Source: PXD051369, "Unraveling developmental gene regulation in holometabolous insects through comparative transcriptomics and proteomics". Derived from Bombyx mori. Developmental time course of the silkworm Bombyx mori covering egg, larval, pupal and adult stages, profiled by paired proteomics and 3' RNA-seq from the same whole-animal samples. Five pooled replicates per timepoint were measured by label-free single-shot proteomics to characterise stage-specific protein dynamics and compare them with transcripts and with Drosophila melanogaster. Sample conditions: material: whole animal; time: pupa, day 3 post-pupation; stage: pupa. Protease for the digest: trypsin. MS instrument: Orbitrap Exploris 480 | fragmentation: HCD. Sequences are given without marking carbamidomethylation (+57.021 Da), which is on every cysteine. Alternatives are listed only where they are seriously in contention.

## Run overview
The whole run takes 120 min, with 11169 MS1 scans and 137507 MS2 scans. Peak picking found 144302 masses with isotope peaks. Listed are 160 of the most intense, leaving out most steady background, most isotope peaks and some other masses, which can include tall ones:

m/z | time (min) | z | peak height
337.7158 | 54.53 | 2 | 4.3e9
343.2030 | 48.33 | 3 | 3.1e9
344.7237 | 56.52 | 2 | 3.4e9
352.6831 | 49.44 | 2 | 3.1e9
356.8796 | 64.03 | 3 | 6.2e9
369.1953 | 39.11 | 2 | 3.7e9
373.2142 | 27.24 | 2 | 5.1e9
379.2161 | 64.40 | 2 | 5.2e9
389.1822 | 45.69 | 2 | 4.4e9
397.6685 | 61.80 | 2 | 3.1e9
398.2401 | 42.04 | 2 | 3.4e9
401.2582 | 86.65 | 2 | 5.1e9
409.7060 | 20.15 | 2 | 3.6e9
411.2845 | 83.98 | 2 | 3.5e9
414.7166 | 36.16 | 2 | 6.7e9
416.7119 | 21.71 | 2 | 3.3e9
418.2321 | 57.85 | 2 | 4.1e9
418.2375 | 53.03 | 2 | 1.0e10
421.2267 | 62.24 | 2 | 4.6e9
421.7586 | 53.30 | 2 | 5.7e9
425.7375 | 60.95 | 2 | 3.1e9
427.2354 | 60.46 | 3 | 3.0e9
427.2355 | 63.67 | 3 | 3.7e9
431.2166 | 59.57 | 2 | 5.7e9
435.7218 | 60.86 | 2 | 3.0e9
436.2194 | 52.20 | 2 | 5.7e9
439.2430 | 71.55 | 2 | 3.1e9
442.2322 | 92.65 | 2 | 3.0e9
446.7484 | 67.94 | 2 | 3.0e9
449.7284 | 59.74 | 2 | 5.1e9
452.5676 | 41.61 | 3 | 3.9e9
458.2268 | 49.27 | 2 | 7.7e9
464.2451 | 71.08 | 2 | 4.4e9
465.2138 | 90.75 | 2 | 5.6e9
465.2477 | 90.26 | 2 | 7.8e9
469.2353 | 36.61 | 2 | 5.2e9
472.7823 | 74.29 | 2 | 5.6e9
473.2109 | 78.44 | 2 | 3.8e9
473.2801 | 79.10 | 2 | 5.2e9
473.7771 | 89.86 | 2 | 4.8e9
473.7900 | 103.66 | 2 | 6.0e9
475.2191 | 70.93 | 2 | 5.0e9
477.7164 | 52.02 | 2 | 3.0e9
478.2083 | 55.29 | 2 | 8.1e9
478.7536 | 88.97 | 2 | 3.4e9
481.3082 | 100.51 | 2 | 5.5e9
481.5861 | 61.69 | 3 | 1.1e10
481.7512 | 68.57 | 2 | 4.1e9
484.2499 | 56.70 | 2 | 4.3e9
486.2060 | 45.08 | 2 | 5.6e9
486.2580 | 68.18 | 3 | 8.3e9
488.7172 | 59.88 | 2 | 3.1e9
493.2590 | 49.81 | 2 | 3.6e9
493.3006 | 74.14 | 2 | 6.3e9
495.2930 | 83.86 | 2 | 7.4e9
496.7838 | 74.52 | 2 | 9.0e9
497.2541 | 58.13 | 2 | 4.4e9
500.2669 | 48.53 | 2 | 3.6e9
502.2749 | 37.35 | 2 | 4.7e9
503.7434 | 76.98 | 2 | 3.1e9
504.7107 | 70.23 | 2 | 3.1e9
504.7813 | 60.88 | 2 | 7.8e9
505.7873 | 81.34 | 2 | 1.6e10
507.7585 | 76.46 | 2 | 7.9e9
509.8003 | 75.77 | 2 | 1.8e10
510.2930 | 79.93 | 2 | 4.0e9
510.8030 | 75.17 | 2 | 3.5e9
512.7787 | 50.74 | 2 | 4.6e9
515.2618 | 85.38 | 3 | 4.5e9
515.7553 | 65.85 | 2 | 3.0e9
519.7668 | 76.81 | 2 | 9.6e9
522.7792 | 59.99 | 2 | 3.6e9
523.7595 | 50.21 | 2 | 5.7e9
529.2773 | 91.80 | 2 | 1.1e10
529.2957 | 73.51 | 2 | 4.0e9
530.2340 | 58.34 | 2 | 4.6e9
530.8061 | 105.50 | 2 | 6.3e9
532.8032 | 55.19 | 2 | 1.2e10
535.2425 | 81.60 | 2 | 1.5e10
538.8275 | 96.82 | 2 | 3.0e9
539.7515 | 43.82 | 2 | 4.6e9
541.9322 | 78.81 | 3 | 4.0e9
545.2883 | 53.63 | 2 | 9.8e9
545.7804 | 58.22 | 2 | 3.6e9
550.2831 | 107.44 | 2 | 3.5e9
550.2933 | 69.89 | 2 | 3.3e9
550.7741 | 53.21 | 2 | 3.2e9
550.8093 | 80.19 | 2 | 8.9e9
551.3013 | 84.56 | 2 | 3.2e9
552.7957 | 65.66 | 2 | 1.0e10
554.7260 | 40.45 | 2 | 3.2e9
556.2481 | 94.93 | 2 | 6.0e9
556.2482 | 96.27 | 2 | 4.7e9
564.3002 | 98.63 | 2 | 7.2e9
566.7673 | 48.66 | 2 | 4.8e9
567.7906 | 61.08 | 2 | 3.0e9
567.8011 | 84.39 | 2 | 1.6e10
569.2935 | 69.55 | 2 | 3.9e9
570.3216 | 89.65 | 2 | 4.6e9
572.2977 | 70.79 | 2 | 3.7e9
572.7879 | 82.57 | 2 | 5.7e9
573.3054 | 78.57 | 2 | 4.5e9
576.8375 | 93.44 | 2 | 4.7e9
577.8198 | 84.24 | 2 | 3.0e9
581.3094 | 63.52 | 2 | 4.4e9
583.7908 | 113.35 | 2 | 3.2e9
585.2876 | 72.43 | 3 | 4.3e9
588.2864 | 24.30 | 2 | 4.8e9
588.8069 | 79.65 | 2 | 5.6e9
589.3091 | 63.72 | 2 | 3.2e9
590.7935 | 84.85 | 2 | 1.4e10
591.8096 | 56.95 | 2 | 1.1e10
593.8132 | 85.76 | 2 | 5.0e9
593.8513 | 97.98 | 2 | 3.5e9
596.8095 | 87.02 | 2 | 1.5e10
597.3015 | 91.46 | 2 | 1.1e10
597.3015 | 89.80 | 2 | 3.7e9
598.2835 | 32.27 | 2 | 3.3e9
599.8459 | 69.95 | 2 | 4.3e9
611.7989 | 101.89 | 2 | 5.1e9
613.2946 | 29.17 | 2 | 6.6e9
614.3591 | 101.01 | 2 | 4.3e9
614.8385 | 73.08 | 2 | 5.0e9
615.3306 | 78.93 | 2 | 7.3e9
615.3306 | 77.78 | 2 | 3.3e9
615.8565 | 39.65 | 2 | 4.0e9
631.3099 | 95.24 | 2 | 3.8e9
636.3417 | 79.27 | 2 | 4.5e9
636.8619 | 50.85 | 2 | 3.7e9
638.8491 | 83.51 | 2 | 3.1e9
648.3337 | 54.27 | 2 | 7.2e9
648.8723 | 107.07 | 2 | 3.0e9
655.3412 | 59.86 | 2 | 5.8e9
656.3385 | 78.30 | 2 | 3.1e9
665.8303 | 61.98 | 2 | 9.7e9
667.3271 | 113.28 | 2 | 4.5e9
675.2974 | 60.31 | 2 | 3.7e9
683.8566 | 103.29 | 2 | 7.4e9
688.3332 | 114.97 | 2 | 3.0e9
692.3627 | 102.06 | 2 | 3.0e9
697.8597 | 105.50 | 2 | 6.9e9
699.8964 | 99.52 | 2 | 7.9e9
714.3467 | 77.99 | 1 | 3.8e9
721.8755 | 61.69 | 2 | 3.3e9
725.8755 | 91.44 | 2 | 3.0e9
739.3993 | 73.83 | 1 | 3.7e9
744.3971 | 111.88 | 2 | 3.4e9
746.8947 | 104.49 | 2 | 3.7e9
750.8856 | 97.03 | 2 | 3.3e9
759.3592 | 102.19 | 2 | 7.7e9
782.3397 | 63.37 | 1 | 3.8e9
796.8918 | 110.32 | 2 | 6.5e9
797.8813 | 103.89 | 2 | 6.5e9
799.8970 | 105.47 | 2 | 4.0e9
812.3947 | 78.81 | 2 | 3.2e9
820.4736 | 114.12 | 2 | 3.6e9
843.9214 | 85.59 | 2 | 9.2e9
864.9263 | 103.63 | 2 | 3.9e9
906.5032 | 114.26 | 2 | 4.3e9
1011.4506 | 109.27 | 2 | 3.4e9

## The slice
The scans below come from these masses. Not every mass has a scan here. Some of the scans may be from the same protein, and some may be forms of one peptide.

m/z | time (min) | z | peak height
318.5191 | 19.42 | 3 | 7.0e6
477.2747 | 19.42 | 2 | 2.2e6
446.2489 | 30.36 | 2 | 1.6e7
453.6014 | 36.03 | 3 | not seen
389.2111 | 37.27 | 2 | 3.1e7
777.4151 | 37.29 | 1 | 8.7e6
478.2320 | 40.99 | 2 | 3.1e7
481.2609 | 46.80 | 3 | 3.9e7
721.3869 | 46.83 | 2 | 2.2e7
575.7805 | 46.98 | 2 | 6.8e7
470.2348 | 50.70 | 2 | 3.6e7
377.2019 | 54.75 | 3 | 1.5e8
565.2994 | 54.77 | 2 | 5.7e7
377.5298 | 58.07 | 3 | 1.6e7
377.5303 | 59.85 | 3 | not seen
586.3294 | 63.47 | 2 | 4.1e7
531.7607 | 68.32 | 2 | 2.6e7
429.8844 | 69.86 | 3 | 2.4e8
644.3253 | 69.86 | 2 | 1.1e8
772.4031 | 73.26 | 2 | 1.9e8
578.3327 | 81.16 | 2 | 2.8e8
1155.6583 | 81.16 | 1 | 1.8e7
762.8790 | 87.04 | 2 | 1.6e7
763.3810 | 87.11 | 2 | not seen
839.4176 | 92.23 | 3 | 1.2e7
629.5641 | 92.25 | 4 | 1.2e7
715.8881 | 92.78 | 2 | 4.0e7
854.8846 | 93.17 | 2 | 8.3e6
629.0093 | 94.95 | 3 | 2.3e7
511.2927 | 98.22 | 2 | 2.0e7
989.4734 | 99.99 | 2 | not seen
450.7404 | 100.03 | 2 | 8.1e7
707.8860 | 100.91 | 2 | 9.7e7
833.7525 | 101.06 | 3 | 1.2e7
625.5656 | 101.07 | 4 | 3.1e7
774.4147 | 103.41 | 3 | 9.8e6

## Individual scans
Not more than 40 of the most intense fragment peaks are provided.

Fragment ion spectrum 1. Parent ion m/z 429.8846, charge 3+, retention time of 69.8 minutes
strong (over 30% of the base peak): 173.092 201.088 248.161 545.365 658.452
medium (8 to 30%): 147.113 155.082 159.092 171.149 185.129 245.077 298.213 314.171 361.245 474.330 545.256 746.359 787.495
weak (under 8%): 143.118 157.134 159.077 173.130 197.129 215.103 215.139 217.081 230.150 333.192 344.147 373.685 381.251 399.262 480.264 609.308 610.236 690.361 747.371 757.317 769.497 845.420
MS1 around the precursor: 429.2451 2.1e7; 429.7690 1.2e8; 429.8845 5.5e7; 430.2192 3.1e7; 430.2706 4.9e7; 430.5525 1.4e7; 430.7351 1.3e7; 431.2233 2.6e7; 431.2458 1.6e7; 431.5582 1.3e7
Proposed sequence: VVDEVHEFWK (confident, 99%)
Source protein: Inorganic pyrophosphatase (A0A8R2AGM7)
Marked peaks:
  147.113 y1
  171.149 a2
  314.171 b3
  746.359 y5
  159.092 imm. W
  545.256 y8(2+)
  373.685 y5(2+)
  609.308 y4
  333.192 y2
  845.420 y6
  480.264 y3
Looks chimeric with: AELALLTK (2+, m/z 429.77): b2 201.088, y2 248.161, y3 361.245, y4 474.330, y5 545.365, y6 658.452, y7 787.495

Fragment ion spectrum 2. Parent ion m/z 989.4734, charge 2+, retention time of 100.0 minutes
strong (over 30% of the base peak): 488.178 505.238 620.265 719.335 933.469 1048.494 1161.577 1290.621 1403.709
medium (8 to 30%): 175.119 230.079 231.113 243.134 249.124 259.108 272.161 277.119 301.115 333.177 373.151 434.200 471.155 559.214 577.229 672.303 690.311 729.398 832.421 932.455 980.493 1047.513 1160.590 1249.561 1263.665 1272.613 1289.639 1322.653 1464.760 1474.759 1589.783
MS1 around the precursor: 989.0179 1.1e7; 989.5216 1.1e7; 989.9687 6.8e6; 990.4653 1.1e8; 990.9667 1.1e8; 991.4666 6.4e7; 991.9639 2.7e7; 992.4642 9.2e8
Proposed sequence: DEGGPISPMHDIPLWADK (possible, 60%)
Source protein: Inorganic pyrophosphatase (A0A8R2AGM7), if the peptide is right
Marked peaks:
  729.398 y6
  1322.653 y11
  1249.561 b12
  333.177 y3

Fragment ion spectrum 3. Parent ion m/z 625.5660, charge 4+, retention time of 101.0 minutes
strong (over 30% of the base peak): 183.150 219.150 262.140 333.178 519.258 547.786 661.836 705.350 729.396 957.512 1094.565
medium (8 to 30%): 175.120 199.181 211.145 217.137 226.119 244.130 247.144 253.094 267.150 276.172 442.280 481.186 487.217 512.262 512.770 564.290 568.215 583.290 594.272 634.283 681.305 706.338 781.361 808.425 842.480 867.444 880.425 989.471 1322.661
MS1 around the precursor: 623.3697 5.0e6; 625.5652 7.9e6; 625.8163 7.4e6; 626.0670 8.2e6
Proposed sequence: VFFKDEGGPISPMHDIPLWADK (confident, 99%)
Source protein: Inorganic pyrophosphatase (A0A8R2AGM7)
Marked peaks:
  729.396 y6
  219.150 a2
  183.150 int PI-CO
  547.786 y9(2+)
  333.178 y3
  262.140 y2
  519.258 y4
  957.512 y8
  705.350 y12(2+)
  661.836 y11(2+)
  1094.565 y9
  247.144 b2
  1322.661 y11
  842.480 y7
  880.425 b8
  211.145 int PI
  276.172 int FK
  481.186 int PMHD
  989.471 y18(2+)
  253.094 int HD
  583.290 int PLWAD
  594.272 int PMHDI
  244.130 y2-H2O
  867.444 y16(2+)

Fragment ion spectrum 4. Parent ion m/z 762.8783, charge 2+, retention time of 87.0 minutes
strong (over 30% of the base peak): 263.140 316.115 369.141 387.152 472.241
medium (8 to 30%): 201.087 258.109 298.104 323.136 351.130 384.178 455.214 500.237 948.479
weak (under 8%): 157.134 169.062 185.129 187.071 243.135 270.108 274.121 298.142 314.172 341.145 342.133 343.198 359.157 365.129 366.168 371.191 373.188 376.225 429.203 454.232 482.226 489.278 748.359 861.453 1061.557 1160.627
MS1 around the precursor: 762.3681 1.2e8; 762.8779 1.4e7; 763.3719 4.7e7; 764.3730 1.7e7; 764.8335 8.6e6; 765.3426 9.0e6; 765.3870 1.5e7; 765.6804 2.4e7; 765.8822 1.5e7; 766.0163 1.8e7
Proposed sequence: GFCVISLGSDQSVR (probable, 90%)
Source protein: Cleavage and polyadenylation specificity factor subunit 6 (A0A8R2AKC5)
Marked peaks:
  948.479 y9
  365.129 b3
  1061.557 y10
  748.359 y7
  366.168 y7-NH3(2+)
  861.453 y8
  1160.627 y11
  489.278 y4

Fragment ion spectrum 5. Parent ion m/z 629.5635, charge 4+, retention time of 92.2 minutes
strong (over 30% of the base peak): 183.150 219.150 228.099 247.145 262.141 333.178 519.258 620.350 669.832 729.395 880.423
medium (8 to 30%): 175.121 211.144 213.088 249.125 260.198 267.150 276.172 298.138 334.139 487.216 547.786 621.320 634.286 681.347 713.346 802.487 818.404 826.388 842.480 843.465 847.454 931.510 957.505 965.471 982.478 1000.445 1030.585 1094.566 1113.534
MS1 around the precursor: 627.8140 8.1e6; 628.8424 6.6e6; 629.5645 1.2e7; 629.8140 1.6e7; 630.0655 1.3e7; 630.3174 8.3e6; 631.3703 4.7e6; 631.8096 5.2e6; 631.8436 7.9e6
Relative to scan 3, the neutral mass is about 15.99 Da heavier. The peaks in common include scan 3's y2, y3, y4, y6, y7, y8, y9 and y9(2+). Shifted by that mass, divided by the ion's charge: scan 3's y11(2+) to 669.832, y12(2+) to 713.346.
Proposed sequence: VFFKDEGGPISPM[+15.9949]HDIPLWADK (confident, 99%)
Source protein: Inorganic pyrophosphatase (A0A8R2AGM7)
Marked peaks:
  219.150 a2
  729.395 y6
  262.141 y2
  333.178 y3
  183.150 int PI-CO
  669.832 y11(2+)
  880.423 b8
  519.258 y4
  247.145 b2
  713.346 y12(2+)
  1094.566 y9
  957.505 y8
  842.480 y7
  276.172 int FK
  681.347 y12-CH4SO(2+)
  547.786 y9(2+)
  211.144 int PI

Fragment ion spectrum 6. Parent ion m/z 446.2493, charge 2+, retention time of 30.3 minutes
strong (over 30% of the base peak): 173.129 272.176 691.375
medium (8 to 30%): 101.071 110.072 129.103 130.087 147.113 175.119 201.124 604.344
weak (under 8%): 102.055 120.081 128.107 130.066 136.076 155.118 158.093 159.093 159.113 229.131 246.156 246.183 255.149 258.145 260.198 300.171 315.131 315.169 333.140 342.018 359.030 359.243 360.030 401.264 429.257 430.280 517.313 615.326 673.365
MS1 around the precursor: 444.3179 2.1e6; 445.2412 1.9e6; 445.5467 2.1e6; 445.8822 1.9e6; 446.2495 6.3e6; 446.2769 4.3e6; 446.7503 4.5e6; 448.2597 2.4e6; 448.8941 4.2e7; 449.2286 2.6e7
Proposed sequence: TVSSSAIAR (confident, 99%)
Source protein: Cleavage and polyadenylation specificity factor subunit 6 (A0A8R2AKC5)
Marked peaks:
  173.129 a2
  691.375 y7
  201.124 b2
  175.119 y1
  604.344 y6
  517.313 y5
  673.365 y7-H2O
  430.280 y4
  333.140 int SSSA
  229.131 y2-NH3
  158.093 y1-NH3
  246.156 y2
  359.243 y3

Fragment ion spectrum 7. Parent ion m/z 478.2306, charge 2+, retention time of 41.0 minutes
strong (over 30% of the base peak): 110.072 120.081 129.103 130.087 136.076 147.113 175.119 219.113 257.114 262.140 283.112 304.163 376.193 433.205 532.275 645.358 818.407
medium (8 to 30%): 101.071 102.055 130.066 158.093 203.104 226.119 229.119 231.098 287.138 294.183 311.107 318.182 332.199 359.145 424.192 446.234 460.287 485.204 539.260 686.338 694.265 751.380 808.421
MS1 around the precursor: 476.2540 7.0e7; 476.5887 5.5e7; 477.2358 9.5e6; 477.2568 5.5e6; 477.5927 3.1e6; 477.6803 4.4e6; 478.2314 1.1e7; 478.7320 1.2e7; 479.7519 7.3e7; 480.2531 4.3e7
Proposed sequence: M[+15.9949]YIVEER (confident, 99%)
Source protein: Inorganic pyrophosphatase (A0A8R2AGM7)
Marked peaks:
  532.275 y4
  645.358 y5
  175.119 y1
  136.076 imm. Y
  283.112 a2
  304.163 y2
  433.205 y3
  808.421 y6
  446.234 precursor-CH4SO(2+)
  424.192 b3
  311.107 b2
  102.055 imm. E
  158.093 y1-NH3
  287.138 y2-NH3

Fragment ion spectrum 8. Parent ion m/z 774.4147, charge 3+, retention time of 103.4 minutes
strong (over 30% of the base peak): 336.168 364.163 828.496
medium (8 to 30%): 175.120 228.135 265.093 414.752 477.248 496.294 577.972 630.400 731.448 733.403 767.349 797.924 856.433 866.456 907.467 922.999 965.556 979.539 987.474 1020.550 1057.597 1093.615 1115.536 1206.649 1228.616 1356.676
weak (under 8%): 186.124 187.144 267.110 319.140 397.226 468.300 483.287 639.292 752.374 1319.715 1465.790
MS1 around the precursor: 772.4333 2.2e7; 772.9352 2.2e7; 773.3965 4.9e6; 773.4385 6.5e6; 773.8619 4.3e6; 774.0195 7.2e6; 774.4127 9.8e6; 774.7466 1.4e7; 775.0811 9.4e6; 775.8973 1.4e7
Proposed sequence: no peptide assigned

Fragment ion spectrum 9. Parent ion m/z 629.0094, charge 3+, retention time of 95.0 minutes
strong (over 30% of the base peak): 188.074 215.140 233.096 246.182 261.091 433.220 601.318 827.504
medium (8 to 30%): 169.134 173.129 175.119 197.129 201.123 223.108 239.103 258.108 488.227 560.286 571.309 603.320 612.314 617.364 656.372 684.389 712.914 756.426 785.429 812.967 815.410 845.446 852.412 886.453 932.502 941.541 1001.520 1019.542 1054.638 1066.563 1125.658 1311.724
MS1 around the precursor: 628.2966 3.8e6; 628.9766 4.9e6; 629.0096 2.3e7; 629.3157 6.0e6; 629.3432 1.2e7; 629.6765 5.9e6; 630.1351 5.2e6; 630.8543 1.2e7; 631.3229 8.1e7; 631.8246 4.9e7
Proposed sequence: MEISLGEALNPIKQDVK (confident, 99%)
Source protein: Inorganic pyrophosphatase (A0A8R2AGM7)
Marked peaks:
  261.091 b2
  233.096 a2
  827.504 y7
  246.182 y2
  941.541 y8
  173.129 int IS-CO
  201.123 int IS
  756.426 y14(2+)
  656.372 y12(2+)
  617.364 y5
  258.108 int GEA
  1054.638 y9
  1311.724 y12
  1125.658 y10
  712.914 y13(2+)
  812.967 y15(2+)
Looks chimeric with: RAEMIVDAFNQMQGFK (3+, m/z 628.98): b4 488.227, b5 601.318, b7 815.410, b8 886.453

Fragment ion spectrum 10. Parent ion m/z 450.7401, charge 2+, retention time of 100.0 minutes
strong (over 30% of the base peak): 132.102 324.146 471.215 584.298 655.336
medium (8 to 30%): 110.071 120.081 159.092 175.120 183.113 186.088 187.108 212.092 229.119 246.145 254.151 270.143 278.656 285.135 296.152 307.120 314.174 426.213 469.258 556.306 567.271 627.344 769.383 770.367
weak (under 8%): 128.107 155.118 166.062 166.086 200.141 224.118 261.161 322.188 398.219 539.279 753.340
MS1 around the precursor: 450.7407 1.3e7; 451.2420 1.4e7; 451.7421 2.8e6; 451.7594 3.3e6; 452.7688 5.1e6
Proposed sequence: WHFLANL (likely, 80%)
Source protein: Inorganic pyrophosphatase (A0A8R2AGM7), if the peptide is right
Marked peaks:
  324.146 b2
  471.215 b3
  132.102 y1
  584.298 b4
  655.336 b5
  120.081 imm. F
  110.071 imm. H
  229.119 y2-NH3
  285.135 int HF
  159.092 imm. W
  186.088 int AN
  246.145 y2
  627.344 a5
  769.383 b6
  469.258 int HFLA
  556.306 a4
  296.152 a2
  398.219 int HFL
  261.161 int FL

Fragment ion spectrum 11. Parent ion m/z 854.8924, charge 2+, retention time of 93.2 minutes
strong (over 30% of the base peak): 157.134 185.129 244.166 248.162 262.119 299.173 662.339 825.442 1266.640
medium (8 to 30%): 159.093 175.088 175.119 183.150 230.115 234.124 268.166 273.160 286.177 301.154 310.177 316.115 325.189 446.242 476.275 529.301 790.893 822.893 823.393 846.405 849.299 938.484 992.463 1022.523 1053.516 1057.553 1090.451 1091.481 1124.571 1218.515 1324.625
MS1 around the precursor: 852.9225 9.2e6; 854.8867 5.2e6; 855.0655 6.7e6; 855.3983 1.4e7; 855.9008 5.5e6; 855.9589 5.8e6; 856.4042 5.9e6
Proposed sequence: no confident match

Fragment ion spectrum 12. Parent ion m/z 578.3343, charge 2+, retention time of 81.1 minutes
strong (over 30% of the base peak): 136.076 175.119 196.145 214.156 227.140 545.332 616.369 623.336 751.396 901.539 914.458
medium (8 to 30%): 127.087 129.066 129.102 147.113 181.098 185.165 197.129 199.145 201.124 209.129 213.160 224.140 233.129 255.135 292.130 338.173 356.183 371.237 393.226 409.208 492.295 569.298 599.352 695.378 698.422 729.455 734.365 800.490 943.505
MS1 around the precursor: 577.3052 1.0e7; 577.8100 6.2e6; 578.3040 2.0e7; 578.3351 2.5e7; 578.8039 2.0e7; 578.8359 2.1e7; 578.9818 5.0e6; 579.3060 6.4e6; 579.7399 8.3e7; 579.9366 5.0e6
Proposed sequence: LVNMVVEVPR (probable, 90%)
Source protein: Inorganic pyrophosphatase (A0A8R2AGM7)
Marked peaks:
  175.119 y1
  943.505 y8
  185.165 a2
  599.352 y5
  698.422 y6
  213.160 b2
  371.237 y3
Looks chimeric with: QIYQMVAFR (2+, m/z 578.30): y3 393.226, y4 492.295, y5 623.336, y6 751.396, y7 914.458

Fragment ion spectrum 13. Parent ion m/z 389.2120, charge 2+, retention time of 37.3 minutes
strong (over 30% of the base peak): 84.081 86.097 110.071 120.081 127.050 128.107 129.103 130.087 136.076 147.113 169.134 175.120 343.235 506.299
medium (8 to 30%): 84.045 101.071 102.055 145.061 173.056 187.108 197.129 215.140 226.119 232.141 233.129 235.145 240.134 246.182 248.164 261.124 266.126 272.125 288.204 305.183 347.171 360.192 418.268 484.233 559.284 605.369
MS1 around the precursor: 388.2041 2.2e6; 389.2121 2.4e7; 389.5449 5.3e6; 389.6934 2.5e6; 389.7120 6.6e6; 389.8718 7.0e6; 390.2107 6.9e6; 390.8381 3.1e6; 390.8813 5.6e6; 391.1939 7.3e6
Proposed sequence: GDVYPVK (confident, 98%)
Source protein: Inorganic pyrophosphatase (A0A8R2AGM7)
Marked peaks:
  343.235 y3
  147.113 y1
  136.076 imm. Y
  129.103 y1-H2O
  506.299 y4
  84.081 imm. K-NH3
  130.087 y1-NH3
  145.061 a2
  173.056 b2
  246.182 y2
  605.369 y5
  360.192 int VYP
  272.125 b3

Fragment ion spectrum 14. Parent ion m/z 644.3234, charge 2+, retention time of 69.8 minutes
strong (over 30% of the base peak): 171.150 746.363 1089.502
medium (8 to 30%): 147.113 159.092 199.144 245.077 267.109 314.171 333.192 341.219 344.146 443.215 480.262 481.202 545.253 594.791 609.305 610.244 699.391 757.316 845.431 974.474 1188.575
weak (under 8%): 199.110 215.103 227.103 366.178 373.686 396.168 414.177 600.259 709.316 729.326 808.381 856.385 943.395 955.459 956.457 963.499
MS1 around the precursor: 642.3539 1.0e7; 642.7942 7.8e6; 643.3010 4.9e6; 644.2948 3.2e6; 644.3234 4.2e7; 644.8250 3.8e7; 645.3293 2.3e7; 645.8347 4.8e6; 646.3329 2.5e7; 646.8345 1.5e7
Same neutral mass as scan 1, in a different charge state and at about the same time. Shared peaks include scan 1's y1, y2, y3, y4, y5, y5(2+), y6 and y8(2+).
Proposed sequence: VVDEVHEFWK (confident, 99%)
Source protein: Inorganic pyrophosphatase (A0A8R2AGM7)
Marked peaks:
  171.150 a2
  1089.502 y8
  746.363 y5
  199.144 b2
  147.113 y1
  609.305 y4
  845.431 y6
  159.092 imm. W
  545.253 y8(2+)
  480.262 y3
  481.202 int DEVH
  314.171 b3
  245.077 int DE
  267.109 int HE
  1188.575 y9
  974.474 y7
  594.791 y9(2+)
  443.215 b4
  333.192 y2
  344.146 int VDE
  396.168 int HEF-H2O
  414.177 int HEF
  366.178 int EVH
  808.381 b7
  215.103 int VD
  600.259 int HEFW
  956.457 y7-H2O
  373.686 y5(2+)
  955.459 b8

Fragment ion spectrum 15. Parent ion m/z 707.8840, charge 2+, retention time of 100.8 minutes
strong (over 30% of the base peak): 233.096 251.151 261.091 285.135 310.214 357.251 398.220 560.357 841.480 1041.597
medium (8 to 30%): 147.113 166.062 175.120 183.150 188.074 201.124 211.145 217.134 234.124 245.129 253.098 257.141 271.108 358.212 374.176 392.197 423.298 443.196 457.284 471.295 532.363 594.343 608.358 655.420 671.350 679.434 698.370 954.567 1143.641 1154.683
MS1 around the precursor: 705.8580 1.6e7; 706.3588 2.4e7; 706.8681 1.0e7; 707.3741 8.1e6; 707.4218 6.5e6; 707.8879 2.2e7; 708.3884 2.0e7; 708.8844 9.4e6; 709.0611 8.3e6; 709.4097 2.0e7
Relative to scan 9, this peptide measures about 470.25 Da lighter. Recurring here: that scan's b2. Shifted by that mass: that scan's y5 to 147.113 (y1 here), y7 to 357.251 (y3 here), y8 to 471.295 (y4 here), y10 to 655.420 (y6 here), y12 to 841.480 (y8 here).
Proposed sequence: MEISLGEALNPIK (confident, 99%)
Source protein: Inorganic pyrophosphatase (A0A8R2AGM7)
Marked peaks:
  261.091 b2
  841.480 y8
  233.096 a2
  1041.597 y10
  357.251 y3
  954.567 y9
  471.295 y4
  1154.683 y11
  147.113 y1
  443.196 b4-H2O
  655.420 y6
  374.176 b3

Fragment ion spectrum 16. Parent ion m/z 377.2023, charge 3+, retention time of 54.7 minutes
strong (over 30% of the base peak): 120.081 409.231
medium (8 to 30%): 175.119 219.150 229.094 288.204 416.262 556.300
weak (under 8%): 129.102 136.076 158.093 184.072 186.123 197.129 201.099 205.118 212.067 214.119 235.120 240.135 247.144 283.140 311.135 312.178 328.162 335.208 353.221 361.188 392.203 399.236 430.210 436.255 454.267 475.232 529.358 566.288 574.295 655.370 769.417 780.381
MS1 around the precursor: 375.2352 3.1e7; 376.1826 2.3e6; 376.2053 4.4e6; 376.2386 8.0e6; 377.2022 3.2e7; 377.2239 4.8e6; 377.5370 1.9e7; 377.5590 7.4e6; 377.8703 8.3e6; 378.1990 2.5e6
Proposed sequence: FVNNVFPHR (confident, 99%)
Source protein: Inorganic pyrophosphatase (A0A8R2AGM7)
Marked peaks:
  120.081 imm. F
  409.231 y3
  175.119 y1
  556.300 y4
  219.150 a2
  229.094 int NN
  328.162 int VNN
  655.370 y5
  247.144 b2
  312.178 y2
  235.120 int PH
  158.093 y1-NH3
  214.119 int VN
  475.232 b4
  392.203 y3-NH3
  361.188 b3
  205.118 y3(2+)
  186.123 int VN-CO
  769.417 y6
  574.295 b5
  201.099 int NN-CO

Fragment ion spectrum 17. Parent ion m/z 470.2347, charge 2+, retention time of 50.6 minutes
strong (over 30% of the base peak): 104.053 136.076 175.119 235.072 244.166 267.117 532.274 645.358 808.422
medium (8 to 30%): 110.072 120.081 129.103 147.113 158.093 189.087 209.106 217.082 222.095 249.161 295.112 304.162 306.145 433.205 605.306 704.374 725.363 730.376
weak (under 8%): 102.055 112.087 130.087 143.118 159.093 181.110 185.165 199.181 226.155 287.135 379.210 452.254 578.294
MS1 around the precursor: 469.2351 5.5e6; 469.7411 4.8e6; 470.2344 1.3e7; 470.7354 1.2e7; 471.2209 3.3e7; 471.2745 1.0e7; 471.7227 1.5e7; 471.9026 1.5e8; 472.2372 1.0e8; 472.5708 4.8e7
Relative to scan 7, this peptide measures about 15.99 Da lighter. The peaks in common include that scan's y1, y2, y3, y4, y5 and y6. Shifted by that mass: that scan's b2 to 295.112.
Proposed sequence: MYIVEER (confident, 99%)
Source protein: Inorganic pyrophosphatase (A0A8R2AGM7)
Marked peaks:
  267.117 a2
  645.358 y5
  532.274 y4
  104.053 imm. M
  808.422 y6
  175.119 y1
  136.076 imm. Y
  304.162 y2
  295.112 b2
  433.205 y3
  158.093 y1-NH3
  287.135 y2-NH3
  112.087 imm. R-NH3
  102.055 imm. E

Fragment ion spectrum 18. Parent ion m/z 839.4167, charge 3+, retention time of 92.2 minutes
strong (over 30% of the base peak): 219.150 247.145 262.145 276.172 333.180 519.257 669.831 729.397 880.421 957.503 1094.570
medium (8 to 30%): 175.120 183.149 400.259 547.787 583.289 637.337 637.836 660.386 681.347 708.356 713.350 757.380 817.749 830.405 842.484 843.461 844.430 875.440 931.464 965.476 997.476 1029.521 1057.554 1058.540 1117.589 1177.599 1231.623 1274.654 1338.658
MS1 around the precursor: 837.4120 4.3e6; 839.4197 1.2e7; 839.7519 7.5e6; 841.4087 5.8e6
Proposed sequence: VFFKDEGGPISPM[+15.9949]HDIPLWADK via the M+1 peak (probable, 90%); else VFFKDEGGPISP[+15.9949]MHDIPLWADK via the M+1 peak (unlikely, 10%)
The site of the modification is ambiguous.
Source protein: Inorganic pyrophosphatase (A0A8R2AGM7)
Marked peaks (first sequence):
  729.397 y6
  219.150 a2
  247.145 b2
  276.172 int FK
  333.180 y3
  262.145 y2
  519.257 y4
  880.421 b8
  1094.570 y9
  957.503 y8
  669.831 y11(2+)
  842.484 y7
  997.476 y18(2+)
  965.476 y18-CH4SO(2+)
  1274.654 b12
  547.787 y9(2+)
  1177.599 b11
  1338.658 y11
  637.836 b12(2+)
  817.749 precursor-CH4SO(3+)
  931.464 y17-NH3(2+)
  681.347 y12-CH4SO(2+)
  713.350 y12(2+)
  875.440 y16(2+)
  583.289 int PLWAD
  637.337 b5

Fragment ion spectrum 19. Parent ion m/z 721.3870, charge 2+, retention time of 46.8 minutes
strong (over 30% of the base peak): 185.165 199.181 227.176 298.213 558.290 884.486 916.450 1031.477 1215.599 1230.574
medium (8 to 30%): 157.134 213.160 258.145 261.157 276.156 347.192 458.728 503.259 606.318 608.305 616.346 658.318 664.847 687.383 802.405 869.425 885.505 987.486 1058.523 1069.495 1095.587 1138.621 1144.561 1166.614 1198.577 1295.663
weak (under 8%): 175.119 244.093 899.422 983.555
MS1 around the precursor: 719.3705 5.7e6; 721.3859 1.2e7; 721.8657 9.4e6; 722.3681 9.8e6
Proposed sequence: LIAIDSRDPNAEK (confident, 99%)
Source protein: Inorganic pyrophosphatase (A0A8R2AGM7)
Marked peaks:
  199.181 a2
  1215.599 y11
  884.486 b8
  558.290 y5
  227.176 b2
  916.450 y8
  298.213 b3
  1031.477 y9
  608.305 y11(2+)
  1144.561 y10
  1295.663 b12
  258.145 y2-H2O
  276.156 y2
  1198.577 y11-NH3
  1166.614 b11
  664.847 y12(2+)
  347.192 y3
  1138.621 a11
  1095.587 b10
  458.728 y8(2+)
  899.422 y8-NH3

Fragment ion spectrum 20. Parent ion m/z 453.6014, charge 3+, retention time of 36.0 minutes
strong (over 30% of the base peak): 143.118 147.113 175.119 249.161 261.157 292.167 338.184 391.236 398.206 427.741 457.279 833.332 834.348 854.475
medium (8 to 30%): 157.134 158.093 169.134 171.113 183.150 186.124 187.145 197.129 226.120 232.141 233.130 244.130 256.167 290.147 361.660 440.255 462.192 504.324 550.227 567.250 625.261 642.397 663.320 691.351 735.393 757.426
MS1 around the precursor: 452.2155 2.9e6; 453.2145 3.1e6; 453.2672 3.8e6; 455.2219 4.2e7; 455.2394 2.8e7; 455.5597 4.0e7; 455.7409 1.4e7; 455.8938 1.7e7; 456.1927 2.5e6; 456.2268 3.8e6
Proposed sequence: LYKVPDGKPVNK via the M+1 peak (confident, 99%)
Source protein: Inorganic pyrophosphatase (A0A8R2AGM7)
Marked peaks:
  457.279 y4
  854.475 y8
  249.161 a2
  147.113 y1
  261.157 y2
  427.741 y8(2+)
  391.236 int YKV
  398.206 int PDGK
  504.324 b4
  642.397 y6
  440.255 y4-NH3
  757.426 y7
  244.130 y2-NH3

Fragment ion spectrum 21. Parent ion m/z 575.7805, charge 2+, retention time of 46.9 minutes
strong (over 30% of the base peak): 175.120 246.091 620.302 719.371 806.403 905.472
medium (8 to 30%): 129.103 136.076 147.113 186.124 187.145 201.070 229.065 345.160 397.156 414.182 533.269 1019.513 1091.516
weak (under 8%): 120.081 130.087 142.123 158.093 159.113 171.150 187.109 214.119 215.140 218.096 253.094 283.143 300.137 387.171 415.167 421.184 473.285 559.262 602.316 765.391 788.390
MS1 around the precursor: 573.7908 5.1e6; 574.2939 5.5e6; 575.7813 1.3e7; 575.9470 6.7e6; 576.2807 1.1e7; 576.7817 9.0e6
Proposed sequence: MNVSVSGSVDR (confident, 99%)
Source protein: Inorganic pyrophosphatase (A0A8R2AGM7)
Marked peaks:
  806.403 y8
  246.091 b2
  620.302 y6
  905.472 y9
  175.120 y1
  719.371 y7
  533.269 y5
  229.065 b2-NH3
  345.160 b3
  1019.513 y10
  186.124 int NV-CO
  414.182 b4-H2O
  214.119 int NV
  187.109 int VS
  218.096 a2
  415.167 b4-NH3
  788.390 y8-H2O
  158.093 y1-NH3
  159.113 int VS-CO

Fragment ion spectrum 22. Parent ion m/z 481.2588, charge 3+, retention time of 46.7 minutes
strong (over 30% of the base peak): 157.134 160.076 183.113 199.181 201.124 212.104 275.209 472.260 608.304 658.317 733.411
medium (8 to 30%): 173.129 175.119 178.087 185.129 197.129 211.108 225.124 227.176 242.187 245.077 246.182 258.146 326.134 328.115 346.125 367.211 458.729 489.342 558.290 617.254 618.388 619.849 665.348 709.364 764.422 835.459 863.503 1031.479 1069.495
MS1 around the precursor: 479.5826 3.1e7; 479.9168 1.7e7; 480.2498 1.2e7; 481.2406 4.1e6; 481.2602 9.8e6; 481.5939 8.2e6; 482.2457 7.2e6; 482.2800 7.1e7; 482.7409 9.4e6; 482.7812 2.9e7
Same neutral mass as scan 19, at another charge and at about the same time. The peaks in common include that scan's b2, y5, y8(2+), y9 and y11(2+).
Proposed sequence: LIAIDSRDPNAEK (probable, 90%)
Source protein: Inorganic pyrophosphatase (A0A8R2AGM7)
Marked peaks:
  199.181 a2
  608.304 y11(2+)
  558.290 y5
  458.729 y8(2+)
  227.176 b2
  1031.479 y9
  258.146 y2-H2O

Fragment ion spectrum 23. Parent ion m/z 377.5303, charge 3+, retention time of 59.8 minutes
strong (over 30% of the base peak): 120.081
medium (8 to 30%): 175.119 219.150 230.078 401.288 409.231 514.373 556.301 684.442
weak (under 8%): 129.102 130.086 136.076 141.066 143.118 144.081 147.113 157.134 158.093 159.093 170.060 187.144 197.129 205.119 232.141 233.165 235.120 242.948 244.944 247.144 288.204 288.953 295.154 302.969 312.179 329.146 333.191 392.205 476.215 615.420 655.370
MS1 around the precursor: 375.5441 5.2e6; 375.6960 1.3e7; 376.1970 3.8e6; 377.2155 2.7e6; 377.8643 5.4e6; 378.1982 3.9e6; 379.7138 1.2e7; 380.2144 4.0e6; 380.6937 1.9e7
Against scan 16, this peptide measures about 0.98 Da heavier. The peaks in common include scan 16's b2, y1, y2, y3, y3(2+), y4 and y5. Shifted by that mass: that scan's b4 to 476.215.
Proposed sequence: FVN[+0.9840]NVFPHR (possible, 50%); else FVNN[+0.9840]VFPHR (possible, 50%)
The site of the modification is ambiguous.
Source protein: Inorganic pyrophosphatase (A0A8R2AGM7)
Marked peaks (first sequence):
  120.081 imm. F
  409.231 y3
  175.119 y1
  230.078 int N[+0.9840]N
  219.150 a2
  556.301 y4
  329.146 int VN[+0.9840]N
  247.144 b2
  158.093 y1-NH3
  655.370 y5
  205.119 y3(2+)
  235.120 int PH
  312.179 y2
  476.215 b4
  295.154 y2-NH3
  392.205 y3-NH3

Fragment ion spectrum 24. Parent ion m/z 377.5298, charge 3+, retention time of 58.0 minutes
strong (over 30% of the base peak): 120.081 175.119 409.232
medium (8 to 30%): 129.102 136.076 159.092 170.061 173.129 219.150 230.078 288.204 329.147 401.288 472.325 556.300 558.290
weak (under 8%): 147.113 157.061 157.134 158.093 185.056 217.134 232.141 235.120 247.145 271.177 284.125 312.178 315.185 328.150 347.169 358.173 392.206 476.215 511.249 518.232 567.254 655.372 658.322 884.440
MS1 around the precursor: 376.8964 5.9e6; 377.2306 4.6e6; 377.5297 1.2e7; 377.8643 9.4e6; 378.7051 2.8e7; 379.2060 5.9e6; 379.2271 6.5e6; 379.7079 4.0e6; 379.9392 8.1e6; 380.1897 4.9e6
Against scan 16, the neutral mass is about 0.98 Da heavier. The peaks in common include that scan's b2, y1, y2, y3, y4 and y5. Moved by the same mass: that scan's b4 to 476.215.
Proposed sequence: FVN[+0.9840]NVFPHR (possible, 55%); else FVNN[+0.9840]VFPHR (possible, 45%)
The site of the modification is ambiguous.
Source protein: Inorganic pyrophosphatase (A0A8R2AGM7)
Marked peaks (first sequence):
  120.081 imm. F
  409.232 y3
  175.119 y1
  230.078 int N[+0.9840]N
  219.150 a2
  556.300 y4
  329.147 int VN[+0.9840]N
  655.372 y5
  158.093 y1-NH3
  235.120 int PH
  392.206 y3-NH3
  312.178 y2
  884.440 y7
  476.215 b4
  247.145 b2

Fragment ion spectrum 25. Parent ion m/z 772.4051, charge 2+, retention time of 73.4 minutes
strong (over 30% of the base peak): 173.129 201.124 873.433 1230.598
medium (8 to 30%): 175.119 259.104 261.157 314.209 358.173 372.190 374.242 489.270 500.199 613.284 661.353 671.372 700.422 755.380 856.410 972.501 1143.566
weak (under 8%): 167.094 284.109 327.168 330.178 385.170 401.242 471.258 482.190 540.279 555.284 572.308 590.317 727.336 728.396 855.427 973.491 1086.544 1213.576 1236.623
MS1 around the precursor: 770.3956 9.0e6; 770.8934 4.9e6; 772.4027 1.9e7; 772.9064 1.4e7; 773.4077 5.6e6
Proposed sequence: SLISGNVPDATDINK (confident, 99%)
Source protein: Inorganic pyrophosphatase (A0A8R2AGM7)
Marked peaks:
  873.433 y8
  201.124 b2
  173.129 a2
  1230.598 y12
  500.199 int PDATD
  661.353 y6
  1143.566 y11
  259.104 int SGN
  261.157 y2
  358.173 int SGNV
  972.501 y9
  314.209 b3
  613.284 int PDATDI
  856.410 y8-NH3
  671.372 b7
  374.242 y3
  372.190 int ISGN
  489.270 y4
  855.427 y8-H2O
  471.258 y4-H2O
  590.317 y5
  1086.544 y10
  555.284 b6-NH3
  1213.576 y12-NH3
  401.242 b4
  385.170 int PDAT
  572.308 b6

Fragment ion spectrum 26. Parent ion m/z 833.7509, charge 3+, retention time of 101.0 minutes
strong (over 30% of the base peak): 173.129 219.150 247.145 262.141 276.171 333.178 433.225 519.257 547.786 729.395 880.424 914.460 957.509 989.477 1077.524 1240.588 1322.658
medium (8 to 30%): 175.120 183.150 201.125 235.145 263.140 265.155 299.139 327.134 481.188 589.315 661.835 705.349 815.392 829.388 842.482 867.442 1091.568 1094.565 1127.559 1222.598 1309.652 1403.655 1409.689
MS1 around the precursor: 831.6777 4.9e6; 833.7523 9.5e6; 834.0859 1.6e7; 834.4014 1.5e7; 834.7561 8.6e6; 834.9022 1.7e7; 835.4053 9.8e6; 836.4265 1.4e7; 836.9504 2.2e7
Same neutral mass as scan 3, in a different charge state and at about the same time. Shared peaks include scan 3's y8, y9, y9(2+), y11, y11(2+), y12(2+), y16(2+) and y18(2+).
Proposed sequence: VFFKDEGGPISPMHDIPLWADK (confident, 99%)
Source protein: Inorganic pyrophosphatase (A0A8R2AGM7)
Marked peaks:
  729.395 y6
  219.150 a2
  247.145 b2
  262.141 y2
  333.178 y3
  276.171 int FK
  1322.658 y11
  547.786 y9(2+)
  519.257 y4
  957.509 y8
  989.477 y18(2+)
  173.129 int IS-CO
  880.424 b8
  1094.565 y9
  201.125 int IS
  842.482 y7
  661.835 y11(2+)
  705.349 y12(2+)
  1409.689 y12
  829.388 b15(2+)
  867.442 y16(2+)
  481.188 int PMHD

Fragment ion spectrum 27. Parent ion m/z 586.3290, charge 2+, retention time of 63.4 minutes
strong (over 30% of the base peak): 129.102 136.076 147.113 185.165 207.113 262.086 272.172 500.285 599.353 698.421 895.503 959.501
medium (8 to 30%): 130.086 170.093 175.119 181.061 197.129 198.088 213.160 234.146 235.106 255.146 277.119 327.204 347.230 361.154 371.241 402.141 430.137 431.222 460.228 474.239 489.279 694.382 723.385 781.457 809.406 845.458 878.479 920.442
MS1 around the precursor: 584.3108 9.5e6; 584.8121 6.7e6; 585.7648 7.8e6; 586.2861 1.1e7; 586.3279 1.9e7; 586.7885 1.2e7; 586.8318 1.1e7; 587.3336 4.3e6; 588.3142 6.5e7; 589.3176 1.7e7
Against scan 12, the neutral mass is about 15.99 Da heavier. Shared peaks include that scan's b2, y1, y3, y5 and y6. Shifted by that mass: that scan's y8 to 959.501.
Proposed sequence: LVNM[+15.9949]VVEVPR (confident, 99%)
Source protein: Inorganic pyrophosphatase (A0A8R2AGM7)
Marked peaks:
  599.353 y5
  185.165 a2
  698.421 y6
  895.503 y8-CH4SO
  500.285 y4
  262.086 int NM[+15.9949]
  272.172 y2
  959.501 y8
  371.241 y3
  213.160 b2
  781.457 y7-CH4SO
  175.119 y1
  327.204 b3
  361.154 int VNM[+15.9949]
  255.146 y2-NH3
  845.458 y7
  474.239 b4
  197.129 int VP

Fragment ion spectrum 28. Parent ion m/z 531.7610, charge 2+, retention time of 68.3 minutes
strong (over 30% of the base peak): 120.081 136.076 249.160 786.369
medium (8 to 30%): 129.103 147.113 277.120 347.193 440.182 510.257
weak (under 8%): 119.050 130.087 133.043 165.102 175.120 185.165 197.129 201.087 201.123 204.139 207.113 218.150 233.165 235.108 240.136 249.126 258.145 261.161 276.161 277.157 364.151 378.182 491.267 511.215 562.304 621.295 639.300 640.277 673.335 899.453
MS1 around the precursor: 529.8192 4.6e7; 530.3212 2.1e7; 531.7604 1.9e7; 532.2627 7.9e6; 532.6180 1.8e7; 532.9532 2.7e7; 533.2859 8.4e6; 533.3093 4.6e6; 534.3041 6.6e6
Proposed sequence: YIFEYAEK (confident, 99%)
Source protein: BD-FAE-like domain-containing protein (A0A8R2QZ64)
Marked peaks:
  136.076 imm. Y
  249.160 a2
  120.081 imm. F
  786.369 y6
  510.257 y4
  277.120 int FE
  147.113 y1
  129.103 y1-H2O
  347.193 y3
  440.182 int FEY
  639.300 y5
  258.145 y2-H2O
  130.087 y1-NH3
  249.126 int FE-CO
  899.453 y7
  277.157 b2
  364.151 int EYA
  235.108 int YA
  621.295 y5-H2O
  201.087 int AE
  233.165 int IF-CO
  207.113 int YA-CO
  261.161 int IF

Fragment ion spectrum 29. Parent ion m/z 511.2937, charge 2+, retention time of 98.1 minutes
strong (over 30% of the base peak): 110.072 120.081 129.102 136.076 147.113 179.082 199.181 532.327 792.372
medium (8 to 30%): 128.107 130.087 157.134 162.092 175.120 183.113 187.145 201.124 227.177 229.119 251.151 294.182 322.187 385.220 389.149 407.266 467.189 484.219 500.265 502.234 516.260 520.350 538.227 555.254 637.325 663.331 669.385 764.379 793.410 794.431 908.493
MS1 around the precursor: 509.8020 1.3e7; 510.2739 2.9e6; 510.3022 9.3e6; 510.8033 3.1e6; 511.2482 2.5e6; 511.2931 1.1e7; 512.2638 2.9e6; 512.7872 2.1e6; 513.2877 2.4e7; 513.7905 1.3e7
Proposed sequence: LDCILLFK (confident, 99%)
Source protein: Uncharacterized protein (A0A8R2GBS2)
Marked peaks:
  120.081 imm. F
  147.113 y1
  129.102 y1-H2O
  130.087 y1-NH3
  389.149 b3
  229.119 b2
  294.182 y2
  201.124 a2
  908.493 y7
  502.234 b4
  407.266 y3
  520.350 y4
  484.219 b4-H2O

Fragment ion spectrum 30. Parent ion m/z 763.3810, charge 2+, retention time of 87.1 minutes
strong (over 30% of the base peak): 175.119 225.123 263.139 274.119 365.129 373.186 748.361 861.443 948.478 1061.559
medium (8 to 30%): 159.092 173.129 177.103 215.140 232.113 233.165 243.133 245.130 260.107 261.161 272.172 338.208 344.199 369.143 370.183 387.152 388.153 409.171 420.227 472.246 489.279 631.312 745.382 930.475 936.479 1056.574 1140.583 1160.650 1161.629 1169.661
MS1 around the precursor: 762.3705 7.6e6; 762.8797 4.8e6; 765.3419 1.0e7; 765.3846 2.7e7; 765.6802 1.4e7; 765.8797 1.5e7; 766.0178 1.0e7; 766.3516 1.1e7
Proposed sequence: GFCVISLGSDQSVR via the M+1 peak (confident, 99%)
Source protein: Cleavage and polyadenylation specificity factor subunit 6 (A0A8R2AKC5)
Marked peaks:
  948.478 y9
  748.361 y7
  1061.559 y10
  365.129 b3
  175.119 y1
  861.443 y8
  489.279 y4
  232.113 int CV-CO
  260.107 int CV
  177.103 a2

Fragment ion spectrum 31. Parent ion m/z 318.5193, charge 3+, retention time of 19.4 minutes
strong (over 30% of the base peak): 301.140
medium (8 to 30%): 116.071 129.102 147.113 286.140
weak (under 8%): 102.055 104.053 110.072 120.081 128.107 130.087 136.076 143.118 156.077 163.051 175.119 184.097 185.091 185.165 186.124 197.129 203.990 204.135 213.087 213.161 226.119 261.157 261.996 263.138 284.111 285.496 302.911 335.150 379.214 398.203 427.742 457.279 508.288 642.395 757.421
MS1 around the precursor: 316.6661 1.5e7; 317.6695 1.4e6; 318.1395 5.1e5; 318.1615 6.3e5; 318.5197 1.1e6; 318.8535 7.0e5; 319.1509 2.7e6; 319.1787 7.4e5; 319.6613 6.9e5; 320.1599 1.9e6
Proposed sequence: VPDGKPVNK (confident, 99%)
Source protein: Inorganic pyrophosphatase (A0A8R2AGM7)
Marked peaks:
  129.102 y1-H2O
  147.113 y1
  457.279 y4
  130.087 y1-NH3
  285.496 y8(3+)
  261.157 y2
  757.421 y7
  379.214 y7(2+)
  427.742 y8(2+)
  197.129 b2
  642.395 y6

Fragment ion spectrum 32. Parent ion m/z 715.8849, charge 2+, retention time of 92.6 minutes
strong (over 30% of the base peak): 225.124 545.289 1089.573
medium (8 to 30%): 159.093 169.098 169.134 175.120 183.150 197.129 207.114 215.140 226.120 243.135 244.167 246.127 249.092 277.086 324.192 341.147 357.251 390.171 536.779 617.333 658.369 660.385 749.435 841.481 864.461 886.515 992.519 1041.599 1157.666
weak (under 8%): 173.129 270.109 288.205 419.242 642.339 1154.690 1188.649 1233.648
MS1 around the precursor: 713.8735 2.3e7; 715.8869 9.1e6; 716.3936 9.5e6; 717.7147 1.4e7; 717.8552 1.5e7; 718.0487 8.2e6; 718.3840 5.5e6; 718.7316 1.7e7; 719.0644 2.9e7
Compared with scan 15, the neutral mass is about 16.00 Da heavier. Recurring here: that scan's y3, y8, y10 and y11. Shifted by that mass: scan 15's b2 to 277.086, b3 to 390.171.
Proposed sequence: M[+15.9949]EISLGEALNPIK (probable, 90%)
Source protein: Inorganic pyrophosphatase (A0A8R2AGM7)
Marked peaks:
  1041.599 y10
  390.171 b3
  841.481 y8
  277.086 b2
  357.251 y3
  249.092 a2
  1154.690 y11

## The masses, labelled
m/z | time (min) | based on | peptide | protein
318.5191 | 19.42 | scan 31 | VPDGKPVNK | Inorganic pyrophosphatase (A0A8R2AGM7)
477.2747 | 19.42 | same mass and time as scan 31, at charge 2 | VPDGKPVNK | Inorganic pyrophosphatase (A0A8R2AGM7)
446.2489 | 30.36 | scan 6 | TVSSSAIAR | Cleavage and polyadenylation specificity factor subunit 6 (A0A8R2AKC5)
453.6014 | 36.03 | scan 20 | LYKVPDGKPVNK via the M+1 peak | Inorganic pyrophosphatase (A0A8R2AGM7)
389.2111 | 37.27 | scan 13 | GDVYPVK | Inorganic pyrophosphatase (A0A8R2AGM7)
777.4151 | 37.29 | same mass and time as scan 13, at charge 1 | GDVYPVK | Inorganic pyrophosphatase (A0A8R2AGM7)
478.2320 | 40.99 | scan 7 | M[+15.9949]YIVEER | Inorganic pyrophosphatase (A0A8R2AGM7)
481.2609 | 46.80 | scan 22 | LIAIDSRDPNAEK | Inorganic pyrophosphatase (A0A8R2AGM7)
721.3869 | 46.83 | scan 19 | LIAIDSRDPNAEK | Inorganic pyrophosphatase (A0A8R2AGM7)
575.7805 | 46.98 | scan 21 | MNVSVSGSVDR | Inorganic pyrophosphatase (A0A8R2AGM7)
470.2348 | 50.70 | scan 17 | MYIVEER | Inorganic pyrophosphatase (A0A8R2AGM7)
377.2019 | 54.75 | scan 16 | FVNNVFPHR | Inorganic pyrophosphatase (A0A8R2AGM7)
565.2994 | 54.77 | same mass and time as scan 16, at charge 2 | FVNNVFPHR | Inorganic pyrophosphatase (A0A8R2AGM7)
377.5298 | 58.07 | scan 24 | FVN[+0.9840]NVFPHR (site uncertain) | Inorganic pyrophosphatase (A0A8R2AGM7)
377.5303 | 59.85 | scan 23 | FVN[+0.9840]NVFPHR (site uncertain) | Inorganic pyrophosphatase (A0A8R2AGM7)
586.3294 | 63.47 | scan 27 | LVNM[+15.9949]VVEVPR | Inorganic pyrophosphatase (A0A8R2AGM7)
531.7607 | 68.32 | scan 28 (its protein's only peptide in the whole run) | YIFEYAEK | BD-FAE-like domain-containing protein (A0A8R2QZ64) (rests on one peptide)
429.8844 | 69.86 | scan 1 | VVDEVHEFWK | Inorganic pyrophosphatase (A0A8R2AGM7)
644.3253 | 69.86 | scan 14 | VVDEVHEFWK | Inorganic pyrophosphatase (A0A8R2AGM7)
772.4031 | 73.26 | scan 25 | SLISGNVPDATDINK | Inorganic pyrophosphatase (A0A8R2AGM7)
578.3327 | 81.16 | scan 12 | LVNMVVEVPR | Inorganic pyrophosphatase (A0A8R2AGM7)
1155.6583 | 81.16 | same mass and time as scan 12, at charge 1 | LVNMVVEVPR | Inorganic pyrophosphatase (A0A8R2AGM7)
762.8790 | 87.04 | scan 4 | GFCVISLGSDQSVR | Cleavage and polyadenylation specificity factor subunit 6 (A0A8R2AKC5)
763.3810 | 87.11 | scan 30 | GFCVISLGSDQSVR via the M+1 peak | Cleavage and polyadenylation specificity factor subunit 6 (A0A8R2AKC5)
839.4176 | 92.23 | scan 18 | VFFKDEGGPISPM[+15.9949]HDIPLWADK via the M+1 peak (site uncertain) | Inorganic pyrophosphatase (A0A8R2AGM7)
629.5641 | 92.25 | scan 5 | VFFKDEGGPISPM[+15.9949]HDIPLWADK | Inorganic pyrophosphatase (A0A8R2AGM7)
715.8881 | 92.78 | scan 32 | M[+15.9949]EISLGEALNPIK | Inorganic pyrophosphatase (A0A8R2AGM7)
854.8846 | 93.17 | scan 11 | unlabelled | -
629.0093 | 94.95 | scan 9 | MEISLGEALNPIKQDVK | Inorganic pyrophosphatase (A0A8R2AGM7)
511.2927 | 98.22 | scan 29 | LDCILLFK | Uncharacterized protein (A0A8R2GBS2)
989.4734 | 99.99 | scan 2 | DEGGPISPMHDIPLWADK (uncertain) | Inorganic pyrophosphatase (A0A8R2AGM7), if the peptide is right
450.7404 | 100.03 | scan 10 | WHFLANL (uncertain) | Inorganic pyrophosphatase (A0A8R2AGM7), if the peptide is right
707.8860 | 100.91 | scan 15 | MEISLGEALNPIK | Inorganic pyrophosphatase (A0A8R2AGM7)
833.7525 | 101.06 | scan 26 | VFFKDEGGPISPMHDIPLWADK | Inorganic pyrophosphatase (A0A8R2AGM7)
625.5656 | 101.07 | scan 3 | VFFKDEGGPISPMHDIPLWADK | Inorganic pyrophosphatase (A0A8R2AGM7)
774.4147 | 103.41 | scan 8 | unlabelled | -

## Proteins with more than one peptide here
- Scans 1, 3, 5, 7, 9, 12, 13, 14, 15, 16, 17, 18, 19, 20, 21, 22, 23, 24, 25, 26, 27, 31 and 32: 13 peptides of Inorganic pyrophosphatase (A0A8R2AGM7). These scans cover residues 47-53, 63-84, 88-97, 103-119, 125-133, 178-184, 201-213, 237-248 and 264-299 of its 334 residues. Scans 2 and 10 may belong here too.
- Scans 4, 6 and 30: 2 peptides of Cleavage and polyadenylation specificity factor subunit 6 (A0A8R2AKC5). These scans cover residues 125-138 and 455-463 of its 668 residues.